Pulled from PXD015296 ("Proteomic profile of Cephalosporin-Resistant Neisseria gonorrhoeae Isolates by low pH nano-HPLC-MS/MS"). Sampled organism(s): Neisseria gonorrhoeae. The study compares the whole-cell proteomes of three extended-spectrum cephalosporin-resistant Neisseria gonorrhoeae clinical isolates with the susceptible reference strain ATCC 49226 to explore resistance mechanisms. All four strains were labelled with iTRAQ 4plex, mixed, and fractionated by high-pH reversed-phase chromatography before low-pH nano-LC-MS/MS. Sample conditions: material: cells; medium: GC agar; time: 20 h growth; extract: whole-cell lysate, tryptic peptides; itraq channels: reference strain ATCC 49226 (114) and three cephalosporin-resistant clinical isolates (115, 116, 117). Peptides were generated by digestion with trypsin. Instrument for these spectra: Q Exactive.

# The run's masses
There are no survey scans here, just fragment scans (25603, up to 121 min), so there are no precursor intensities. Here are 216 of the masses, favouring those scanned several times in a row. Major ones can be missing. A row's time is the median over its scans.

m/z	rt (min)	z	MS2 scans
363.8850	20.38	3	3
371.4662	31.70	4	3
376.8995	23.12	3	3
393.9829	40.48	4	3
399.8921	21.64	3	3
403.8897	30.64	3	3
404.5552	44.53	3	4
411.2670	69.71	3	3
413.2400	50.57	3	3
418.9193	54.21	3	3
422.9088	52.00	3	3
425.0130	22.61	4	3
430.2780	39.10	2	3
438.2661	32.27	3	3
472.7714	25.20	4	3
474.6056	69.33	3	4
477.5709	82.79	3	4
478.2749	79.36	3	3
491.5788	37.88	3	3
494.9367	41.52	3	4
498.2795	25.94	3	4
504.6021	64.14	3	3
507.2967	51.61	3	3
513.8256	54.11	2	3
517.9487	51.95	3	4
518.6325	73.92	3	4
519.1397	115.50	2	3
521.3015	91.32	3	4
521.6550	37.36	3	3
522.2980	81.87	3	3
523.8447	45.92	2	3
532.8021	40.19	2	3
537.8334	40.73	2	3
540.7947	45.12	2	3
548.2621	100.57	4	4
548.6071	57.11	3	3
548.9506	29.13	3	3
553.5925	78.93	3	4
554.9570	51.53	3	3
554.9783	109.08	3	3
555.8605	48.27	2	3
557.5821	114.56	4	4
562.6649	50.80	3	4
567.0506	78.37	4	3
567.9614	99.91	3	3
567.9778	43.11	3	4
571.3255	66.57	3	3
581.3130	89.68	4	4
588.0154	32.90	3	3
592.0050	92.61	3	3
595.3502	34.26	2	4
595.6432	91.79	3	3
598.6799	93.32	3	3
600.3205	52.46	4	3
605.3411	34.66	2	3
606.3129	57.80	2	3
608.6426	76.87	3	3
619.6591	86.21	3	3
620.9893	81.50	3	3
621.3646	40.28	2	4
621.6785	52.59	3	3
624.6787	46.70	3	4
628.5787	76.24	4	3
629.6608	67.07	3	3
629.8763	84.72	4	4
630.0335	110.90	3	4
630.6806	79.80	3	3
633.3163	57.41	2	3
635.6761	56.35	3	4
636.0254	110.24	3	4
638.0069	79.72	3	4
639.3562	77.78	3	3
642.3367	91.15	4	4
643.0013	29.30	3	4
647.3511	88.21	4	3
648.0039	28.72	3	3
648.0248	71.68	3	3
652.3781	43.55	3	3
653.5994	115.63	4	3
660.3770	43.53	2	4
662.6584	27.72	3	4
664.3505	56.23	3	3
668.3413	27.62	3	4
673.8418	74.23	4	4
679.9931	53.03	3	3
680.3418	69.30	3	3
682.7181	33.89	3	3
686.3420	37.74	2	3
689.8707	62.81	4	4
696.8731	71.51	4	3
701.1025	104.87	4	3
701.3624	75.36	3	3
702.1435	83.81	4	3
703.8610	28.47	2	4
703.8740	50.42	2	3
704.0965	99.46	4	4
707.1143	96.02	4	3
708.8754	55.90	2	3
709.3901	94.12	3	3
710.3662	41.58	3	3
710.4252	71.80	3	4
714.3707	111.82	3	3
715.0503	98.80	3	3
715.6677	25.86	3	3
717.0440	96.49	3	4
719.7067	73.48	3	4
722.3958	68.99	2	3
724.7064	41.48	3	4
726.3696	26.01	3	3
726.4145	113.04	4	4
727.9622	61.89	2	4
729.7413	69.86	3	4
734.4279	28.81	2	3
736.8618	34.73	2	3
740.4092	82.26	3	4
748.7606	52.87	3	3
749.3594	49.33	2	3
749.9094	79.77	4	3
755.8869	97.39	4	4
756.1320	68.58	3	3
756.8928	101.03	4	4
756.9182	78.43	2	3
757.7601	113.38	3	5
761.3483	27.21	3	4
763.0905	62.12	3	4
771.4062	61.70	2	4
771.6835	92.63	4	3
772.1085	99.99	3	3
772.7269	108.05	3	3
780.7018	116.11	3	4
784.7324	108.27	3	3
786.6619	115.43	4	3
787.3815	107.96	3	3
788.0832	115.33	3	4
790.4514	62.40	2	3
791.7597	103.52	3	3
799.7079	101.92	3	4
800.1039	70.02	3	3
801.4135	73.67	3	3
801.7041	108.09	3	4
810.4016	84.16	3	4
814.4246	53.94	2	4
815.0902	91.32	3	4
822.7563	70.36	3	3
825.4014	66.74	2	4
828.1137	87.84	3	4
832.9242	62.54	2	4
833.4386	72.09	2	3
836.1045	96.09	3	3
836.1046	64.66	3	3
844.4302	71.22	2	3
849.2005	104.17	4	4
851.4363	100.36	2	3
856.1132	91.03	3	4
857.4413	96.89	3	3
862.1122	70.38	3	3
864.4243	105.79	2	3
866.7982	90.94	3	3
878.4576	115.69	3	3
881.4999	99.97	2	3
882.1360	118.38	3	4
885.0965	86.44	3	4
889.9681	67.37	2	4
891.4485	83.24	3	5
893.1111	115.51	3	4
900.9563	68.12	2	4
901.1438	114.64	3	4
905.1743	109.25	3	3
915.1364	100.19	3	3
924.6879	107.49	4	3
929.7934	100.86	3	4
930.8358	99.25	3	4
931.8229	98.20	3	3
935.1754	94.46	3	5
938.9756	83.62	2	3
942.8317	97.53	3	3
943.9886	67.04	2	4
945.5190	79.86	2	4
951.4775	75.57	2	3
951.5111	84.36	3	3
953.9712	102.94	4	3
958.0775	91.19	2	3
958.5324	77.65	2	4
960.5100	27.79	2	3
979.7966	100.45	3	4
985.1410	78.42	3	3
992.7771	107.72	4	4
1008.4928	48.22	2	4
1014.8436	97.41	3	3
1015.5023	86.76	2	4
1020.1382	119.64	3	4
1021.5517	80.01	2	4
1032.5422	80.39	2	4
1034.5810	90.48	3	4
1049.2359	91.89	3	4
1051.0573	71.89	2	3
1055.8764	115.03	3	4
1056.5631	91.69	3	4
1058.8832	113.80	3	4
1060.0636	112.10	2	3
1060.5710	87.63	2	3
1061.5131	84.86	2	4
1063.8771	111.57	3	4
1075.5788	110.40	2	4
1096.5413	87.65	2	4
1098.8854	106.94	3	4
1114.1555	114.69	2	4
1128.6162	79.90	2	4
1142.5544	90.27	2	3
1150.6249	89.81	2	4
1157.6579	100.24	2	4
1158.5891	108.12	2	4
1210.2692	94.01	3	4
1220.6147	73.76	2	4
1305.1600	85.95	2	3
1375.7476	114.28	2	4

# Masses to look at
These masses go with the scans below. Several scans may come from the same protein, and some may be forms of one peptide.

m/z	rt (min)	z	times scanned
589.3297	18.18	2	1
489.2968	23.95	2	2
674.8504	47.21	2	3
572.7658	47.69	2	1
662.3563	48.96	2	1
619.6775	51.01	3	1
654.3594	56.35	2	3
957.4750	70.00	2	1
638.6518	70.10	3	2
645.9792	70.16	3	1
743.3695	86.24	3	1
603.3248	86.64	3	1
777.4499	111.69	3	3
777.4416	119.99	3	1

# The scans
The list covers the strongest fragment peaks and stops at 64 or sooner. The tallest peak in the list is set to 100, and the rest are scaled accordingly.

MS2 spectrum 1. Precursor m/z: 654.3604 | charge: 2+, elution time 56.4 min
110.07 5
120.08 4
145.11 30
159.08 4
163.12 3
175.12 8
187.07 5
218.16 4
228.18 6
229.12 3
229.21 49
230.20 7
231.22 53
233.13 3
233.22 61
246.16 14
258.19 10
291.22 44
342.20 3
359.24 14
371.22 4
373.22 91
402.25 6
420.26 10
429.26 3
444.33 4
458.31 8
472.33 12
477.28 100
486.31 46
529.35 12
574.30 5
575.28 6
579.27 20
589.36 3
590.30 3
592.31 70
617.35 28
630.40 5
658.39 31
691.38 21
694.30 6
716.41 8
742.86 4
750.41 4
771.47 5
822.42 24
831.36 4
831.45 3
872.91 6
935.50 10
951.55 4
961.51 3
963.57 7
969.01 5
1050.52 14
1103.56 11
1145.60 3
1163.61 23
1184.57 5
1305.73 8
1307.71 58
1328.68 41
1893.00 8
Ions assigned: {"291.22": "y1 +K[+144.1021]", "420.26": "y2 +E", "477.28": "y3 +G", "592.31": "y4 +N[+0.9840]", "691.38": "y5 +V", "822.42": "y6 +M", "935.50": "y7 +I", "1050.52": "y8 +D", "258.19": "b1 +[+144.1021]-L", "373.22": "b2 +D", "486.31": "b3 +I", "617.35": "b4 +M", "716.41": "b5 +V", "402.25": "y2-H2O", "574.30": "y4-H2O", "575.28": "y4-NH3", "230.20": "a1", "458.31": "a3", "1307.71": "precursor", "159.08": "internal GE-CO", "187.07": "internal GE", "229.12": "internal DI", "145.11": "tag ion"}
Best match: [+144.1021]-LDIMVN[+0.9840]GEK[+144.1021] [high]
From: Elongation factor 4 (lepA, Q5F9P9)

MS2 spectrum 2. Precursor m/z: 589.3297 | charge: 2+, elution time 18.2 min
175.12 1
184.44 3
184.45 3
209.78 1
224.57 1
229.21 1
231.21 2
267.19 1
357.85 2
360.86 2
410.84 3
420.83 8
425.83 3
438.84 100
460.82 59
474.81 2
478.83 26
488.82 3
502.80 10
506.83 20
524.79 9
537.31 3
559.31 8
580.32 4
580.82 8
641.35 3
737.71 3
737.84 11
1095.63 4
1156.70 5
Ions assigned: no ion series assigned
Best match: unidentified

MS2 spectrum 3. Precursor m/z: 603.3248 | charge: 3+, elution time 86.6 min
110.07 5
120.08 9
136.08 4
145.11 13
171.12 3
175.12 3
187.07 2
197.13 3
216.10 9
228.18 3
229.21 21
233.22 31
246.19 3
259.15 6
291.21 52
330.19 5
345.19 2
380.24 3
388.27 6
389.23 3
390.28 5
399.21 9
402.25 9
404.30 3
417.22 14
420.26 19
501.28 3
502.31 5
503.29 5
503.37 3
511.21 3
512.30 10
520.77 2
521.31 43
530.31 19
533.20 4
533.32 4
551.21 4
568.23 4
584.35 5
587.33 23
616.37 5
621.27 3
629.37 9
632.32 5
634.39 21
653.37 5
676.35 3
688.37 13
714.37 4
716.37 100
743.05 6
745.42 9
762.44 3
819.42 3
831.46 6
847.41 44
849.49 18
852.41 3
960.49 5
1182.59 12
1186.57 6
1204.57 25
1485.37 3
Ions assigned: no ion series assigned
Best match: none found
Part of the spectrum fits: [+144.1021]-NASLGEMISQLTEK[+144.1021] [z=3] - y1 291.21, b2 330.19, b3 417.22, y2 420.26, y3 521.31, b4 530.31, b5 587.33, y4 634.39, b6 716.37, y5 762.44, b7 847.41, y6 849.49, b8 960.49

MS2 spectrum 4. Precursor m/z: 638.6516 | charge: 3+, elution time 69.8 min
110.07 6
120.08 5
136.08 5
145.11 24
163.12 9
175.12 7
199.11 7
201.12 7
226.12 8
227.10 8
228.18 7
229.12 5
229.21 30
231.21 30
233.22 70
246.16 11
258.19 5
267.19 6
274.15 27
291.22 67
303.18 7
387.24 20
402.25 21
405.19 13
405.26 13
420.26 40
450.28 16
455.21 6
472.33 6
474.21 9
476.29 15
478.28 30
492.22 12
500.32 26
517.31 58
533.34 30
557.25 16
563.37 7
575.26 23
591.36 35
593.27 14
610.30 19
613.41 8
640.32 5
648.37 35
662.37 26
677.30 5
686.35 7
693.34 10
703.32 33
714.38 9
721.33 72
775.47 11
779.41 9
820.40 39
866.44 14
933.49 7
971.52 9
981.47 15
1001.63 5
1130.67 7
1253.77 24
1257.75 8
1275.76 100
Ions assigned: {"291.22": "y1 +K[+144.1021]", "420.26": "y2 +E", "533.34": "y3 +I", "648.37": "y4 +D", "779.41": "y5 +M", "866.44": "y6 +S", "981.47": "y7 +D", "274.15": "b1 +[+144.1021]-E", "405.19": "b2 +M", "492.22": "b3 +S", "593.27": "b4 +T", "721.33": "b5 +Q", "820.40": "b6 +V", "933.49": "b7 +L", "402.25": "y2-H2O", "474.21": "b3-H2O", "575.26": "b4-H2O", "703.32": "b5-H2O", "246.16": "a1", "693.34": "a5", "145.11": "tag ion"}
Best match: [+144.1021]-EMSTQVLDSMDIEK[+144.1021] [high]
From: Elongation factor 4 (lepA, Q5F9P9)
Further peaks fit a co-eluting peptide: [+144.1021]-IGYLPQEPELDPEK[+144.1021] [z=3] - b3 478.28, y3 517.31, b4 591.36, y7 971.52

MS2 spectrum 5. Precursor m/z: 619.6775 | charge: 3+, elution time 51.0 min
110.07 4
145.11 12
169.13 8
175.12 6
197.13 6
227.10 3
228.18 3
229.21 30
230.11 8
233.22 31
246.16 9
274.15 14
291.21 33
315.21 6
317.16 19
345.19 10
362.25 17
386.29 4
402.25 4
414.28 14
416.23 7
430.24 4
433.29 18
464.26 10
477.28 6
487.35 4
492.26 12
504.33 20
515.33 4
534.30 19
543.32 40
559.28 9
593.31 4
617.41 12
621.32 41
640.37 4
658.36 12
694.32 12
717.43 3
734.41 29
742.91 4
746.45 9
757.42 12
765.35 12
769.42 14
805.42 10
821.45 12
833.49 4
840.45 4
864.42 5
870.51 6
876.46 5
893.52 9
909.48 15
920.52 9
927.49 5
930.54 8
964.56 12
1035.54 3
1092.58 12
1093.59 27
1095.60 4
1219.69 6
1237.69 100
Ions assigned: {"291.21": "y1 +K[+144.1021]", "477.28": "y3 +GE", "534.30": "y4 +G", "734.41": "y6 +LS", "833.49": "y7 +V", "930.54": "y8 +P", "315.21": "b2 +[+144.1021]-VA", "414.28": "b3 +V", "543.32": "b4 +E", "640.37": "b5 +P", "769.42": "b6 +E", "840.45": "b7 +A", "927.49": "b8 +S", "402.25": "y2-H2O", "909.48": "b8-H2O", "386.29": "a3", "515.33": "a4", "145.11": "tag ion"}
Best match: [+144.1021]-VAVEPEASPVLSGGEK[+144.1021] [high]
From: Cysteine synthase (cysK, A0AAX2BZU2)

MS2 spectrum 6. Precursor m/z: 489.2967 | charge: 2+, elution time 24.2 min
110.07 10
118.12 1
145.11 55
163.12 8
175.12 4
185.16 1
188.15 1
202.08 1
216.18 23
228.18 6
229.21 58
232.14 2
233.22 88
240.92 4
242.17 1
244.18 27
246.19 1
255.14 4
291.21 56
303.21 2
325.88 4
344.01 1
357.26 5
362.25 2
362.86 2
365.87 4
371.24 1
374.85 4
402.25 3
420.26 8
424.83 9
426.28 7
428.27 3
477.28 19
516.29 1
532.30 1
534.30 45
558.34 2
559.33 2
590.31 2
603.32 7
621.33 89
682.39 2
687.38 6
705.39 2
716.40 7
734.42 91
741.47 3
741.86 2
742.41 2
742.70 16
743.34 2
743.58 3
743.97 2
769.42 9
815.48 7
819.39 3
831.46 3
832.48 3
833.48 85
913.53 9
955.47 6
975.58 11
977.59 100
Relative to scan 5, the neutral mass is about 879.43 Da lighter. Shared peaks include that scan's y1, y3, y4 and y6.
Ions assigned: {"291.21": "y1 +K[+144.1021]", "420.26": "y2 +E", "477.28": "y3 +G", "534.30": "y4 +G", "621.33": "y5 +S", "734.42": "y6 +L", "244.18": "b1 +[+144.1021]-V", "357.26": "b2 +L", "558.34": "b5 +SGG", "687.38": "b6 +E", "402.25": "y2-H2O", "516.29": "y4-H2O", "603.32": "y5-H2O", "716.40": "y6-H2O", "426.28": "b3-H2O", "216.18": "a1", "977.59": "precursor", "202.08": "internal SGG", "145.11": "tag ion"}
Best match: [+144.1021]-VLSGGEK[+144.1021] [high]
From: Cysteine synthase (cysK, A0AAX2BZU2)

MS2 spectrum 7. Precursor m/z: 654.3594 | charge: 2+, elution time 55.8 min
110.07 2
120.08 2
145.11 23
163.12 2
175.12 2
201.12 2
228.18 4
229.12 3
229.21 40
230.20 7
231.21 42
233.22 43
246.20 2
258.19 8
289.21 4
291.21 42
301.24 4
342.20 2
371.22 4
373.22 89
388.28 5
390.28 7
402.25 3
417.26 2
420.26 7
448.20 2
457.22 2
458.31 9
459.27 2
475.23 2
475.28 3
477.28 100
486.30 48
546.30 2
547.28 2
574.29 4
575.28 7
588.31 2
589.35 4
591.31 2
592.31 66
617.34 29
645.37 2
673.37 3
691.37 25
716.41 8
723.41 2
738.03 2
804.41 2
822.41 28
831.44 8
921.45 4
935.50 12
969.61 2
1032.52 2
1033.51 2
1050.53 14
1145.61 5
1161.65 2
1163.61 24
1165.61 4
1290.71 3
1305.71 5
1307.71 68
Same precursor as scan 1. The peaks in common include that scan's y1, y2, y3, y4, y5, y6, y7 and y8.
Ions assigned: {"291.21": "y1 +K[+144.1021]", "420.26": "y2 +E", "477.28": "y3 +G", "592.31": "y4 +N[+0.9840]", "691.37": "y5 +V", "822.41": "y6 +M", "935.50": "y7 +I", "1050.53": "y8 +D", "258.19": "b1 +[+144.1021]-L", "373.22": "b2 +D", "486.30": "b3 +I", "617.34": "b4 +M", "716.41": "b5 +V", "831.44": "b6 +N[+0.9840]", "402.25": "y2-H2O", "459.27": "y3-H2O", "575.28": "y4-NH3", "673.37": "y5-H2O", "804.41": "y6-H2O", "1032.52": "y8-H2O", "1033.51": "y8-NH3", "230.20": "a1", "458.31": "a3", "589.35": "a4", "1307.71": "precursor", "201.12": "internal DI-CO", "229.12": "internal DI", "145.11": "tag ion"}
Best match: [+144.1021]-LDIMVN[+0.9840]GEK[+144.1021] [high]
From: Elongation factor 4 (lepA, Q5F9P9)

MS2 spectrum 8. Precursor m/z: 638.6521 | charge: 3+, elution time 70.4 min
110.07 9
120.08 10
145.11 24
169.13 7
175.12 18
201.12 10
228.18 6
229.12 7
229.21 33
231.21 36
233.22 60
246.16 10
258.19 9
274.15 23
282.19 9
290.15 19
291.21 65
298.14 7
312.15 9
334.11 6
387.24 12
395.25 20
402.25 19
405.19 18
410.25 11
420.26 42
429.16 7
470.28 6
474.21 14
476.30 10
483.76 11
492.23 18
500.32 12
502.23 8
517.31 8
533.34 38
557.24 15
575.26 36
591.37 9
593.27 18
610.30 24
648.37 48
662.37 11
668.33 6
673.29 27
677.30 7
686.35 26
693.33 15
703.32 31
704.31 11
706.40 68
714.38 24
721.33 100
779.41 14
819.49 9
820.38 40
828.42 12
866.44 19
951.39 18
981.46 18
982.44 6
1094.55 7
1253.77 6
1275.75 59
The same precursor as scan 4. Shared peaks include that scan's b5, y1, y2, y3, y4, y5, y6 and y7.
Ions assigned: {"291.21": "y1 +K[+144.1021]", "420.26": "y2 +E", "533.34": "y3 +I", "648.37": "y4 +D", "779.41": "y5 +M", "866.44": "y6 +S", "981.46": "y7 +D", "1094.55": "y8 +L", "274.15": "b1 +[+144.1021]-E", "405.19": "b2 +M", "492.23": "b3 +S", "593.27": "b4 +T", "721.33": "b5 +Q", "402.25": "y2-H2O", "474.21": "b3-H2O", "575.26": "b4-H2O", "703.32": "b5-H2O", "246.16": "a1", "693.33": "a5", "201.12": "internal LD-CO", "229.12": "internal LD", "334.11": "internal DSM", "145.11": "tag ion"}
Best match: [+144.1021]-EMSTQVLDSMDIEK[+144.1021] [high]
From: Elongation factor 4 (lepA, Q5F9P9)
Further peaks fit a co-eluting peptide: [+144.1021]-IPDSEPVSINPAELER [z=3] - y1 175.12, b3 470.28, b5 686.35, y6 714.38, y7 828.42

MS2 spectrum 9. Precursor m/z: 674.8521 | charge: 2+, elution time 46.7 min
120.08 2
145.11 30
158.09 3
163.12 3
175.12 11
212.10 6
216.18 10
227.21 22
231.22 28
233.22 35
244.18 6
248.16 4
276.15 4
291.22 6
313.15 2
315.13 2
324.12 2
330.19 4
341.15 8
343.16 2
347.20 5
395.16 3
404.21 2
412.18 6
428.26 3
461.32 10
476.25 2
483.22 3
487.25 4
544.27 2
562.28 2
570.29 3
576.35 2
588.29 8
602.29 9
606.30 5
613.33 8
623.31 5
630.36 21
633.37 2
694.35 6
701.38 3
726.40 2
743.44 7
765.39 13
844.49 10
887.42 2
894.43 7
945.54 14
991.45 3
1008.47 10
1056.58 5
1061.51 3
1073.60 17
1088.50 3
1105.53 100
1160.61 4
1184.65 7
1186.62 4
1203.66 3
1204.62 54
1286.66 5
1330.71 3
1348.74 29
Ions assigned: {"175.12": "y1 +R", "347.20": "y3 +TA", "476.25": "y4 +E", "623.31": "y5 +F", "694.35": "y6 +A", "765.39": "y7 +A", "894.43": "y8 +E", "1008.47": "y9 +N", "1105.53": "y10 +P", "244.18": "b1 +[+144.1021]-V", "158.09": "y1-NH3", "991.45": "y9-NH3", "1088.50": "y10-NH3", "544.27": "y10-H2O++", "216.18": "a1", "315.13": "internal NEA", "341.15": "internal PNE", "412.18": "internal PNEA", "483.22": "internal PNEAA", "120.08": "imm F", "145.11": "tag ion"}
Best match: [+144.1021]-VPNEAAFETAR [high]
From: Cysteine synthase (cysK, A0AAX2BZU2)
Further peaks fit a co-eluting peptide: [+144.1021]-MQTTIPTGSIR [z=2] - b2 404.21, b4 606.30, y6 630.36, y7 743.44, y8 844.49, y9 945.54, y10 1073.60

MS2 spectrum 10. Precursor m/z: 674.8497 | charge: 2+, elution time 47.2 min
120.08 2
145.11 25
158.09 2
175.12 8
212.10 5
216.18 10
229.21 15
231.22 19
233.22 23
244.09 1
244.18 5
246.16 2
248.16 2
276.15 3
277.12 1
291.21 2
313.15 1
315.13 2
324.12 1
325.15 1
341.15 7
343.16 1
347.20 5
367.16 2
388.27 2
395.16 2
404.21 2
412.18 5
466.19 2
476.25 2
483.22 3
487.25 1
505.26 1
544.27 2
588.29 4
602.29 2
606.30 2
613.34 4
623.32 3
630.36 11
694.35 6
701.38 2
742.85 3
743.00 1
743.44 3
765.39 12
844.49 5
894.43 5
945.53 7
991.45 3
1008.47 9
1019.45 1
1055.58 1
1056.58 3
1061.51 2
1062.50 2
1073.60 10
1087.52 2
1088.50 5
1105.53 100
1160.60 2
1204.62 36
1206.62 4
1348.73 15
Same precursor as scan 9. The peaks in common include that scan's y3, y4, y5, y6, y7, y8, y9 and y10.
Ions assigned: {"175.12": "y1 +R", "246.16": "y2 +A", "347.20": "y3 +T", "476.25": "y4 +E", "623.32": "y5 +F", "694.35": "y6 +A", "765.39": "y7 +A", "894.43": "y8 +E", "1008.47": "y9 +N", "1105.53": "y10 +P", "244.18": "b1 +[+144.1021]-V", "158.09": "y1-NH3", "991.45": "y9-NH3", "1087.52": "y10-H2O", "1088.50": "y10-NH3", "544.27": "y10-H2O++", "216.18": "a1", "212.10": "internal PN", "244.09": "internal NE", "277.12": "internal FE", "315.13": "internal NEA", "341.15": "internal PNE", "412.18": "internal PNEA", "483.22": "internal PNEAA", "120.08": "imm F", "145.11": "tag ion"}
Best match: [+144.1021]-VPNEAAFETAR [high]
From: Cysteine synthase (cysK, A0AAX2BZU2)
Further peaks fit a co-eluting peptide: [+144.1021]-MQTTIPTGSIR [z=2] - b2 404.21, b3 505.26, y6 630.36, y7 743.44, y8 844.49, y9 945.53, y10 1073.60

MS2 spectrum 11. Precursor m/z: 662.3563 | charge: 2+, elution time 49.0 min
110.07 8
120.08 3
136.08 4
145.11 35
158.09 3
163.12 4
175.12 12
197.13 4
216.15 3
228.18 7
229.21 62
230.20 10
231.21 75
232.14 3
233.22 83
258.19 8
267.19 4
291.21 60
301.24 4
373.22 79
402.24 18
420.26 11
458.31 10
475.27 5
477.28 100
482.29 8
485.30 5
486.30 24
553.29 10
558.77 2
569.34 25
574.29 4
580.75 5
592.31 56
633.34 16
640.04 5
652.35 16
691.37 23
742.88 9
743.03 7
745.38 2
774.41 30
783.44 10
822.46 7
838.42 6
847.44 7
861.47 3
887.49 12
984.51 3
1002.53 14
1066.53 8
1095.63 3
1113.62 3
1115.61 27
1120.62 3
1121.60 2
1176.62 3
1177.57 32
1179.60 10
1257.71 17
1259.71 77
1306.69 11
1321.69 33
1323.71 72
Relative to scan 1, this peptide measures about 15.99 Da heavier. Recurring here: scan 1's b1, b2, b3, y1, y2, y3, y4 and y5. Shifted by that mass: scan 1's b4 to 633.34, y6 to 838.42, y8 to 1066.53.
Ions assigned: {"291.21": "y1 +K[+144.1021]", "420.26": "y2 +E", "477.28": "y3 +G", "592.31": "y4 +N[+0.9840]", "691.37": "y5 +V", "838.42": "y6 +M[+15.9949]", "1066.53": "y8 +DI", "258.19": "b1 +[+144.1021]-L", "373.22": "b2 +D", "486.30": "b3 +I", "633.34": "b4 +M[+15.9949]", "847.44": "b6 +VN[+0.9840]", "402.24": "y2-H2O", "574.29": "y4-H2O", "774.41": "y6-CH4SO", "887.49": "y7-CH4SO", "569.34": "b4-CH4SO", "230.20": "a1", "458.31": "a3", "1323.71": "precursor", "145.11": "tag ion"}
Best match: [+144.1021]-LDIM[+15.9949]VN[+0.9840]GEK[+144.1021] [high]
From: Elongation factor 4 (lepA, Q5F9P9)

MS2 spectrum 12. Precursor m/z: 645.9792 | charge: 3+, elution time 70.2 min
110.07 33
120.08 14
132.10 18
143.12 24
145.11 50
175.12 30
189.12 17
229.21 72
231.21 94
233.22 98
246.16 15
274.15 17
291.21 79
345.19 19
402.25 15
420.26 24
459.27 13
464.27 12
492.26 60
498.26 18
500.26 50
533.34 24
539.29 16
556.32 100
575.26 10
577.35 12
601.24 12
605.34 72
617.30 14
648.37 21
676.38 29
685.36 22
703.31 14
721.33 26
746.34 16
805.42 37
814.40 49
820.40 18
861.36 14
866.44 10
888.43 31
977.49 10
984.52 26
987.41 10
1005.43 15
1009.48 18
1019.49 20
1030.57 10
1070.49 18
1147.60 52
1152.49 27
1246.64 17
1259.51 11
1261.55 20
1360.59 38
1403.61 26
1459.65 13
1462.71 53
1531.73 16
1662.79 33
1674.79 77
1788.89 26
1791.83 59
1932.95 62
Relative to scan 8, the neutral mass is about 21.98 Da heavier. Shared peaks include scan 8's b1, b5, y1, y2, y3, y4 and y6.
Ions assigned: {"291.21": "y1 +K[+144.1021]", "420.26": "y2 +E", "533.34": "y3 +I", "648.37": "y4 +D", "866.44": "y6 +SM", "1531.73": "y12", "1662.79": "y13 +M", "274.15": "b1 +[+144.1021]-E", "721.33": "b5", "820.40": "b6 +V", "1070.49": "b8 +LD[+21.9819]", "1403.61": "b11 +SMD", "402.25": "y2-H2O", "575.26": "b4-H2O", "703.31": "b5-H2O", "246.16": "a1", "145.11": "tag ion"}
Best match: [+144.1021]-EMSTQVLDSMDIEK[+144.1021] + a sodium ion in place of a proton (+21.982 Da) (site open) [fairly high]
From: Elongation factor 4 (lepA, Q5F9P9)

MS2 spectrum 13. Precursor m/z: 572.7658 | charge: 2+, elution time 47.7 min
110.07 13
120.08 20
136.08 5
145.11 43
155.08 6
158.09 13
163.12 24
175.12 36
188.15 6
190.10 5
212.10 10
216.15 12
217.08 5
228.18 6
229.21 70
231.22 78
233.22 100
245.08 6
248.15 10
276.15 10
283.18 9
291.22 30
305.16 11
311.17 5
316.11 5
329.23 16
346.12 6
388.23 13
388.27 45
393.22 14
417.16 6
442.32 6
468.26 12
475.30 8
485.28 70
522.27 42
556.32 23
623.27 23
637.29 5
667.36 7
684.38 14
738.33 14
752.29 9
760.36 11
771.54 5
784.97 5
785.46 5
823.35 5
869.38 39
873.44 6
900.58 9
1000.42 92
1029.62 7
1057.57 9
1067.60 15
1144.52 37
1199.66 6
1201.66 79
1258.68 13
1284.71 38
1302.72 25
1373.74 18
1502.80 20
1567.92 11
Ions assigned: {"175.12": "y1 +R", "393.22": "y3 +AF", "522.27": "y4 +E", "637.29": "y5 +D", "869.38": "y7 +MT", "276.15": "b1 +[+144.1021]-M", "623.27": "b4 +MTD", "823.35": "b6 +EA", "158.09": "y1-NH3", "305.16": "y2-NH3", "248.15": "a1", "1144.52": "precursor", "120.08": "imm F", "145.11": "tag ion"}
Best match: [+144.1021]-MMTDEAFR [high]
From: Epsilon_1 antitoxin (ESCNG_190028, D5K9F0)
Further peaks fit a co-eluting peptide: [+144.1021]-ALIGK[+144.1021]EEGDTAEVQAPGGVR [z=4] - b2 329.23, y4 388.23, b3 442.32, y5 485.28, y6 556.32, y7 684.38, b6 900.58, b7 1029.62, b9 1201.66, b10 1302.72, b11 1373.74, b12 1502.80

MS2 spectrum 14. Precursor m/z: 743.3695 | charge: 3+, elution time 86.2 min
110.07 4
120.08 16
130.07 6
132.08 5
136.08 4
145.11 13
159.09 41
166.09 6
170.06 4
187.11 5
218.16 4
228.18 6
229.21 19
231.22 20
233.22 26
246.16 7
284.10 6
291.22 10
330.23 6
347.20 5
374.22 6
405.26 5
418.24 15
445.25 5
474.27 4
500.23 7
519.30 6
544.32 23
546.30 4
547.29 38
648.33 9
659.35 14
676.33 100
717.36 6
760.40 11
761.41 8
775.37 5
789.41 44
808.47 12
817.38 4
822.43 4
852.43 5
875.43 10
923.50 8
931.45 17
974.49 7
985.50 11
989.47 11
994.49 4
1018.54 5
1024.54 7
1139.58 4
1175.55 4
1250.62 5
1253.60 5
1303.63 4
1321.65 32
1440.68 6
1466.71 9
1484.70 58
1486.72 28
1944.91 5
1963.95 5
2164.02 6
Ions assigned: {"166.09": "y1 +F", "808.47": "y6", "923.50": "y7 +D", "1024.54": "y8 +T", "1139.58": "y9 +D", "246.16": "b1 +[+144.1021]-T", "347.20": "b2 +T", "418.24": "b3 +A", "547.29": "b4 +E", "676.33": "b5 +E", "789.41": "b6 +I", "875.43": "b13++", "1963.95": "b15 +VD", "218.16": "a1", "648.33": "a5", "761.41": "a6", "330.23": "internal GK[+144.1021]", "445.25": "internal DGK[+144.1021]", "544.32": "internal DGK[+144.1021]V", "546.30": "internal TDGK[+144.1021]", "120.08": "imm F", "159.09": "imm W", "145.11": "tag ion"}
Best match: [+144.1021]-TTAEEIWNDTDGK[+144.1021]VDVF [high]
From: Cysteine synthase (cysK, A0AAX2BZU2)

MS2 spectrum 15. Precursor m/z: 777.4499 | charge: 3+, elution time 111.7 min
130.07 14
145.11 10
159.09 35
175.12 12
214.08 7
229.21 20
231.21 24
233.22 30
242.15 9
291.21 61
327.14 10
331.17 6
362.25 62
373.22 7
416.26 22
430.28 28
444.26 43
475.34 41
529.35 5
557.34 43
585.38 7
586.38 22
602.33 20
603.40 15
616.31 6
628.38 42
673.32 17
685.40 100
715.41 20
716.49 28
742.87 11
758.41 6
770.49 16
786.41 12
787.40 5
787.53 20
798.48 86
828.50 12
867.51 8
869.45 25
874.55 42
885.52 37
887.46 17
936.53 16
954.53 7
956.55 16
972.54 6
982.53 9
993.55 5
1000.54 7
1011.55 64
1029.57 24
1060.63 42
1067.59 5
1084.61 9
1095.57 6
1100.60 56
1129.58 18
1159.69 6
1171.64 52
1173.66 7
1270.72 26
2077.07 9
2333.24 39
Ions assigned: {"291.21": "y1 +K[+144.1021]", "362.25": "y2 +A", "475.34": "y3 +L", "874.55": "y7", "1060.63": "y8 +W", "1159.69": "y9 +V", "331.17": "b2 +[+144.1021]-EG", "444.26": "b3 +I", "557.34": "b4 +L", "628.38": "b5 +A", "685.40": "b6 +G", "798.48": "b7 +I", "885.52": "b8 +S", "972.54": "b9 +S", "1029.57": "b10 +G", "1100.60": "b11 +A", "1171.64": "b12 +A", "1270.72": "b13 +V", "770.49": "y6-NH3", "758.41": "y14-NH3++", "867.51": "b8-H2O", "954.53": "b9-H2O", "1011.55": "b10-H2O", "416.26": "a3", "242.15": "internal LQ", "159.09": "imm W", "145.11": "tag ion"}
Best match: [+144.1021]-EGILAGISSGAAVWSALQLAK[+144.1021] [high]
From: Cysteine synthase (cysK, A0AAX2BZU2)

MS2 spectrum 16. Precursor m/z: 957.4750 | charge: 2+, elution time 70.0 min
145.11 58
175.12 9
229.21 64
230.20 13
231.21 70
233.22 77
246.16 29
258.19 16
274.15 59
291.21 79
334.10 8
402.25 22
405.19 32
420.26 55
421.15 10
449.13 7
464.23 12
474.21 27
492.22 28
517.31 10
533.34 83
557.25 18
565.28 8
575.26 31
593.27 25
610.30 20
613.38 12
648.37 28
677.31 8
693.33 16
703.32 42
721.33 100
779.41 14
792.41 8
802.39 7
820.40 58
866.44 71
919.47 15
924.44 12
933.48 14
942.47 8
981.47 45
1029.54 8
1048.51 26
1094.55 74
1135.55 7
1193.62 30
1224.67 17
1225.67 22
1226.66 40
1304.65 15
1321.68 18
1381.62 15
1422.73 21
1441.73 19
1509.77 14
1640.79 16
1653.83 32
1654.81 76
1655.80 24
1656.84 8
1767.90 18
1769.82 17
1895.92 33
The same neutral mass as scan 8, in a different charge state and at about the same time. The peaks in common include scan 8's y1, y2, y3, y4, y5, y6, y7 and y8.
Ions assigned: {"291.21": "y1 +K[+144.1021]", "420.26": "y2 +E", "533.34": "y3 +I", "648.37": "y4 +D", "779.41": "y5 +M", "866.44": "y6 +S", "981.47": "y7 +D", "1094.55": "y8 +L", "1193.62": "y9 +V", "1321.68": "y10 +Q", "1422.73": "y11 +T", "1509.77": "y12 +S", "1640.79": "y13 +M", "274.15": "b1 +[+144.1021]-E", "405.19": "b2 +M", "492.22": "b3 +S", "593.27": "b4 +T", "721.33": "b5 +Q", "820.40": "b6 +V", "933.48": "b7 +L", "1048.51": "b8 +D", "1135.55": "b9 +S", "1381.62": "b11 +MD", "402.25": "y2-H2O", "1304.65": "y10-NH3", "474.21": "b3-H2O", "575.26": "b4-H2O", "703.32": "b5-H2O", "802.39": "b6-H2O", "246.16": "a1", "464.23": "a3", "565.28": "a4", "693.33": "a5", "792.41": "a6", "334.10": "internal DSM", "449.13": "internal DSMD", "145.11": "tag ion"}
Best match: [+144.1021]-EMSTQVLDSMDIEK[+144.1021] [high]
From: Elongation factor 4 (lepA, Q5F9P9)

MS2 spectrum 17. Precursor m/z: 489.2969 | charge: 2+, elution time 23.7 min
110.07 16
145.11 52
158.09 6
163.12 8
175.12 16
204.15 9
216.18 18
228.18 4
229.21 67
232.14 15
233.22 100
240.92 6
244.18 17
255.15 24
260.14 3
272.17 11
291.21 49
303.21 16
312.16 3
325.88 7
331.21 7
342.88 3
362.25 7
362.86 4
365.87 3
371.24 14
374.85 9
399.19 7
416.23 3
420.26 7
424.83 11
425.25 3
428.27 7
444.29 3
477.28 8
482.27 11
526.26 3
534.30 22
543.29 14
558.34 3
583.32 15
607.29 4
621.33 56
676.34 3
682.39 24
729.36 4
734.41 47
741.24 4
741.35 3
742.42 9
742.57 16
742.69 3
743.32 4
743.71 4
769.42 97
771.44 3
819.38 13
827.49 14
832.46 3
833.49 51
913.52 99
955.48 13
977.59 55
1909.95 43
Same precursor as scan 6. Shared peaks include that scan's b1, b5, y1, y2, y3, y4, y5 and y6.
Ions assigned: {"291.21": "y1 +K[+144.1021]", "420.26": "y2 +E", "477.28": "y3 +G", "534.30": "y4 +G", "621.33": "y5 +S", "734.41": "y6 +L", "244.18": "b1 +[+144.1021]-V", "444.29": "b3 +LS", "558.34": "b5 +GG", "216.18": "a1", "145.11": "tag ion"}
Best match: [+144.1021]-VLSGGEK[+144.1021] [high]
From: Cysteine synthase (cysK, A0AAX2BZU2)

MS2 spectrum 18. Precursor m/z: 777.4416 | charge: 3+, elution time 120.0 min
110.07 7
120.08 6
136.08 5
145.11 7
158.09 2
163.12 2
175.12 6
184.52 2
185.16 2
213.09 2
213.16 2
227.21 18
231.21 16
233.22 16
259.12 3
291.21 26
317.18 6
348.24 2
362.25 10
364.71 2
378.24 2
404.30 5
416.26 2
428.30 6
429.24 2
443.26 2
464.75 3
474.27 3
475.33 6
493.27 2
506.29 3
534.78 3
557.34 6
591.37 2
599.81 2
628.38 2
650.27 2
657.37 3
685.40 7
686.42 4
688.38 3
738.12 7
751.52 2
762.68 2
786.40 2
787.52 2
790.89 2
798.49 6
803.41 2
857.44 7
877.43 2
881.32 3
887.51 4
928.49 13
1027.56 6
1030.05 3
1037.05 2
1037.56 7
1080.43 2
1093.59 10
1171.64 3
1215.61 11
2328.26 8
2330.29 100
The same precursor as scan 15, but 8 min later. Recurring here: that scan's b4, b5, b6, b7, b12, y1, y2 and y3.
Ions assigned: {"291.21": "y1 +K[+144.1021]", "362.25": "y2 +A", "475.33": "y3 +L", "787.52": "y6 +ALQ", "887.51": "y17++", "557.34": "b4", "628.38": "b5 +A", "685.40": "b6 +G", "798.49": "b7 +I", "1171.64": "b12", "416.26": "a3", "145.11": "tag ion"}
Best match: [+144.1021]-EGILAGISSGAAVWSALQLAK[+144.1021] [fairly high]
From: Cysteine synthase (cysK, A0AAX2BZU2)

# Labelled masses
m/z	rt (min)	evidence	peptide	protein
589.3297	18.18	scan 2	not assigned	-
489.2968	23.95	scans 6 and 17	[+144.1021]-VLSGGEK[+144.1021]	cysK
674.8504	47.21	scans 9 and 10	[+144.1021]-VPNEAAFETAR	cysK
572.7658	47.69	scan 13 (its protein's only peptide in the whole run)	[+144.1021]-MMTDEAFR	Epsilon_1 antitoxin (D5K9F0) (rests on one peptide)
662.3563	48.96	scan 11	[+144.1021]-LDIM[+15.9949]VN[+0.9840]GEK[+144.1021]	lepA
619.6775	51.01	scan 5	[+144.1021]-VAVEPEASPVLSGGEK[+144.1021]	cysK
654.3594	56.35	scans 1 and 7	[+144.1021]-LDIMVN[+0.9840]GEK[+144.1021]	lepA
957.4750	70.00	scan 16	[+144.1021]-EMSTQVLDSMDIEK[+144.1021]	lepA
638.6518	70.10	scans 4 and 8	[+144.1021]-EMSTQVLDSMDIEK[+144.1021]	lepA
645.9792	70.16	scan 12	[+144.1021]-EMSTQVLDSMDIEK[+144.1021] and a sodium ion in place of a proton (+21.982 Da), position not fixed by the fragments	lepA
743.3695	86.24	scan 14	[+144.1021]-TTAEEIWNDTDGK[+144.1021]VDVF	cysK
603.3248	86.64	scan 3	not assigned	-
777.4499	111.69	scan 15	[+144.1021]-EGILAGISSGAAVWSALQLAK[+144.1021]	cysK
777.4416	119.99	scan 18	[+144.1021]-EGILAGISSGAAVWSALQLAK[+144.1021]	cysK

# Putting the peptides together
- Scans 1, 4, 7, 8, 11, 12 and 16: 2 peptides of Elongation factor 4 (lepA, Q5F9P9). These scans cover residues 35-48 and 483-491 of its 597 residues.
- Scans 5, 6, 9, 10, 14, 15, 17 and 18: 5 peptides of Cysteine synthase (cysK, A0AAX2BZU2). These scans cover residues 158-174, 201-216, 244-254 and 260-280 of its 310 residues.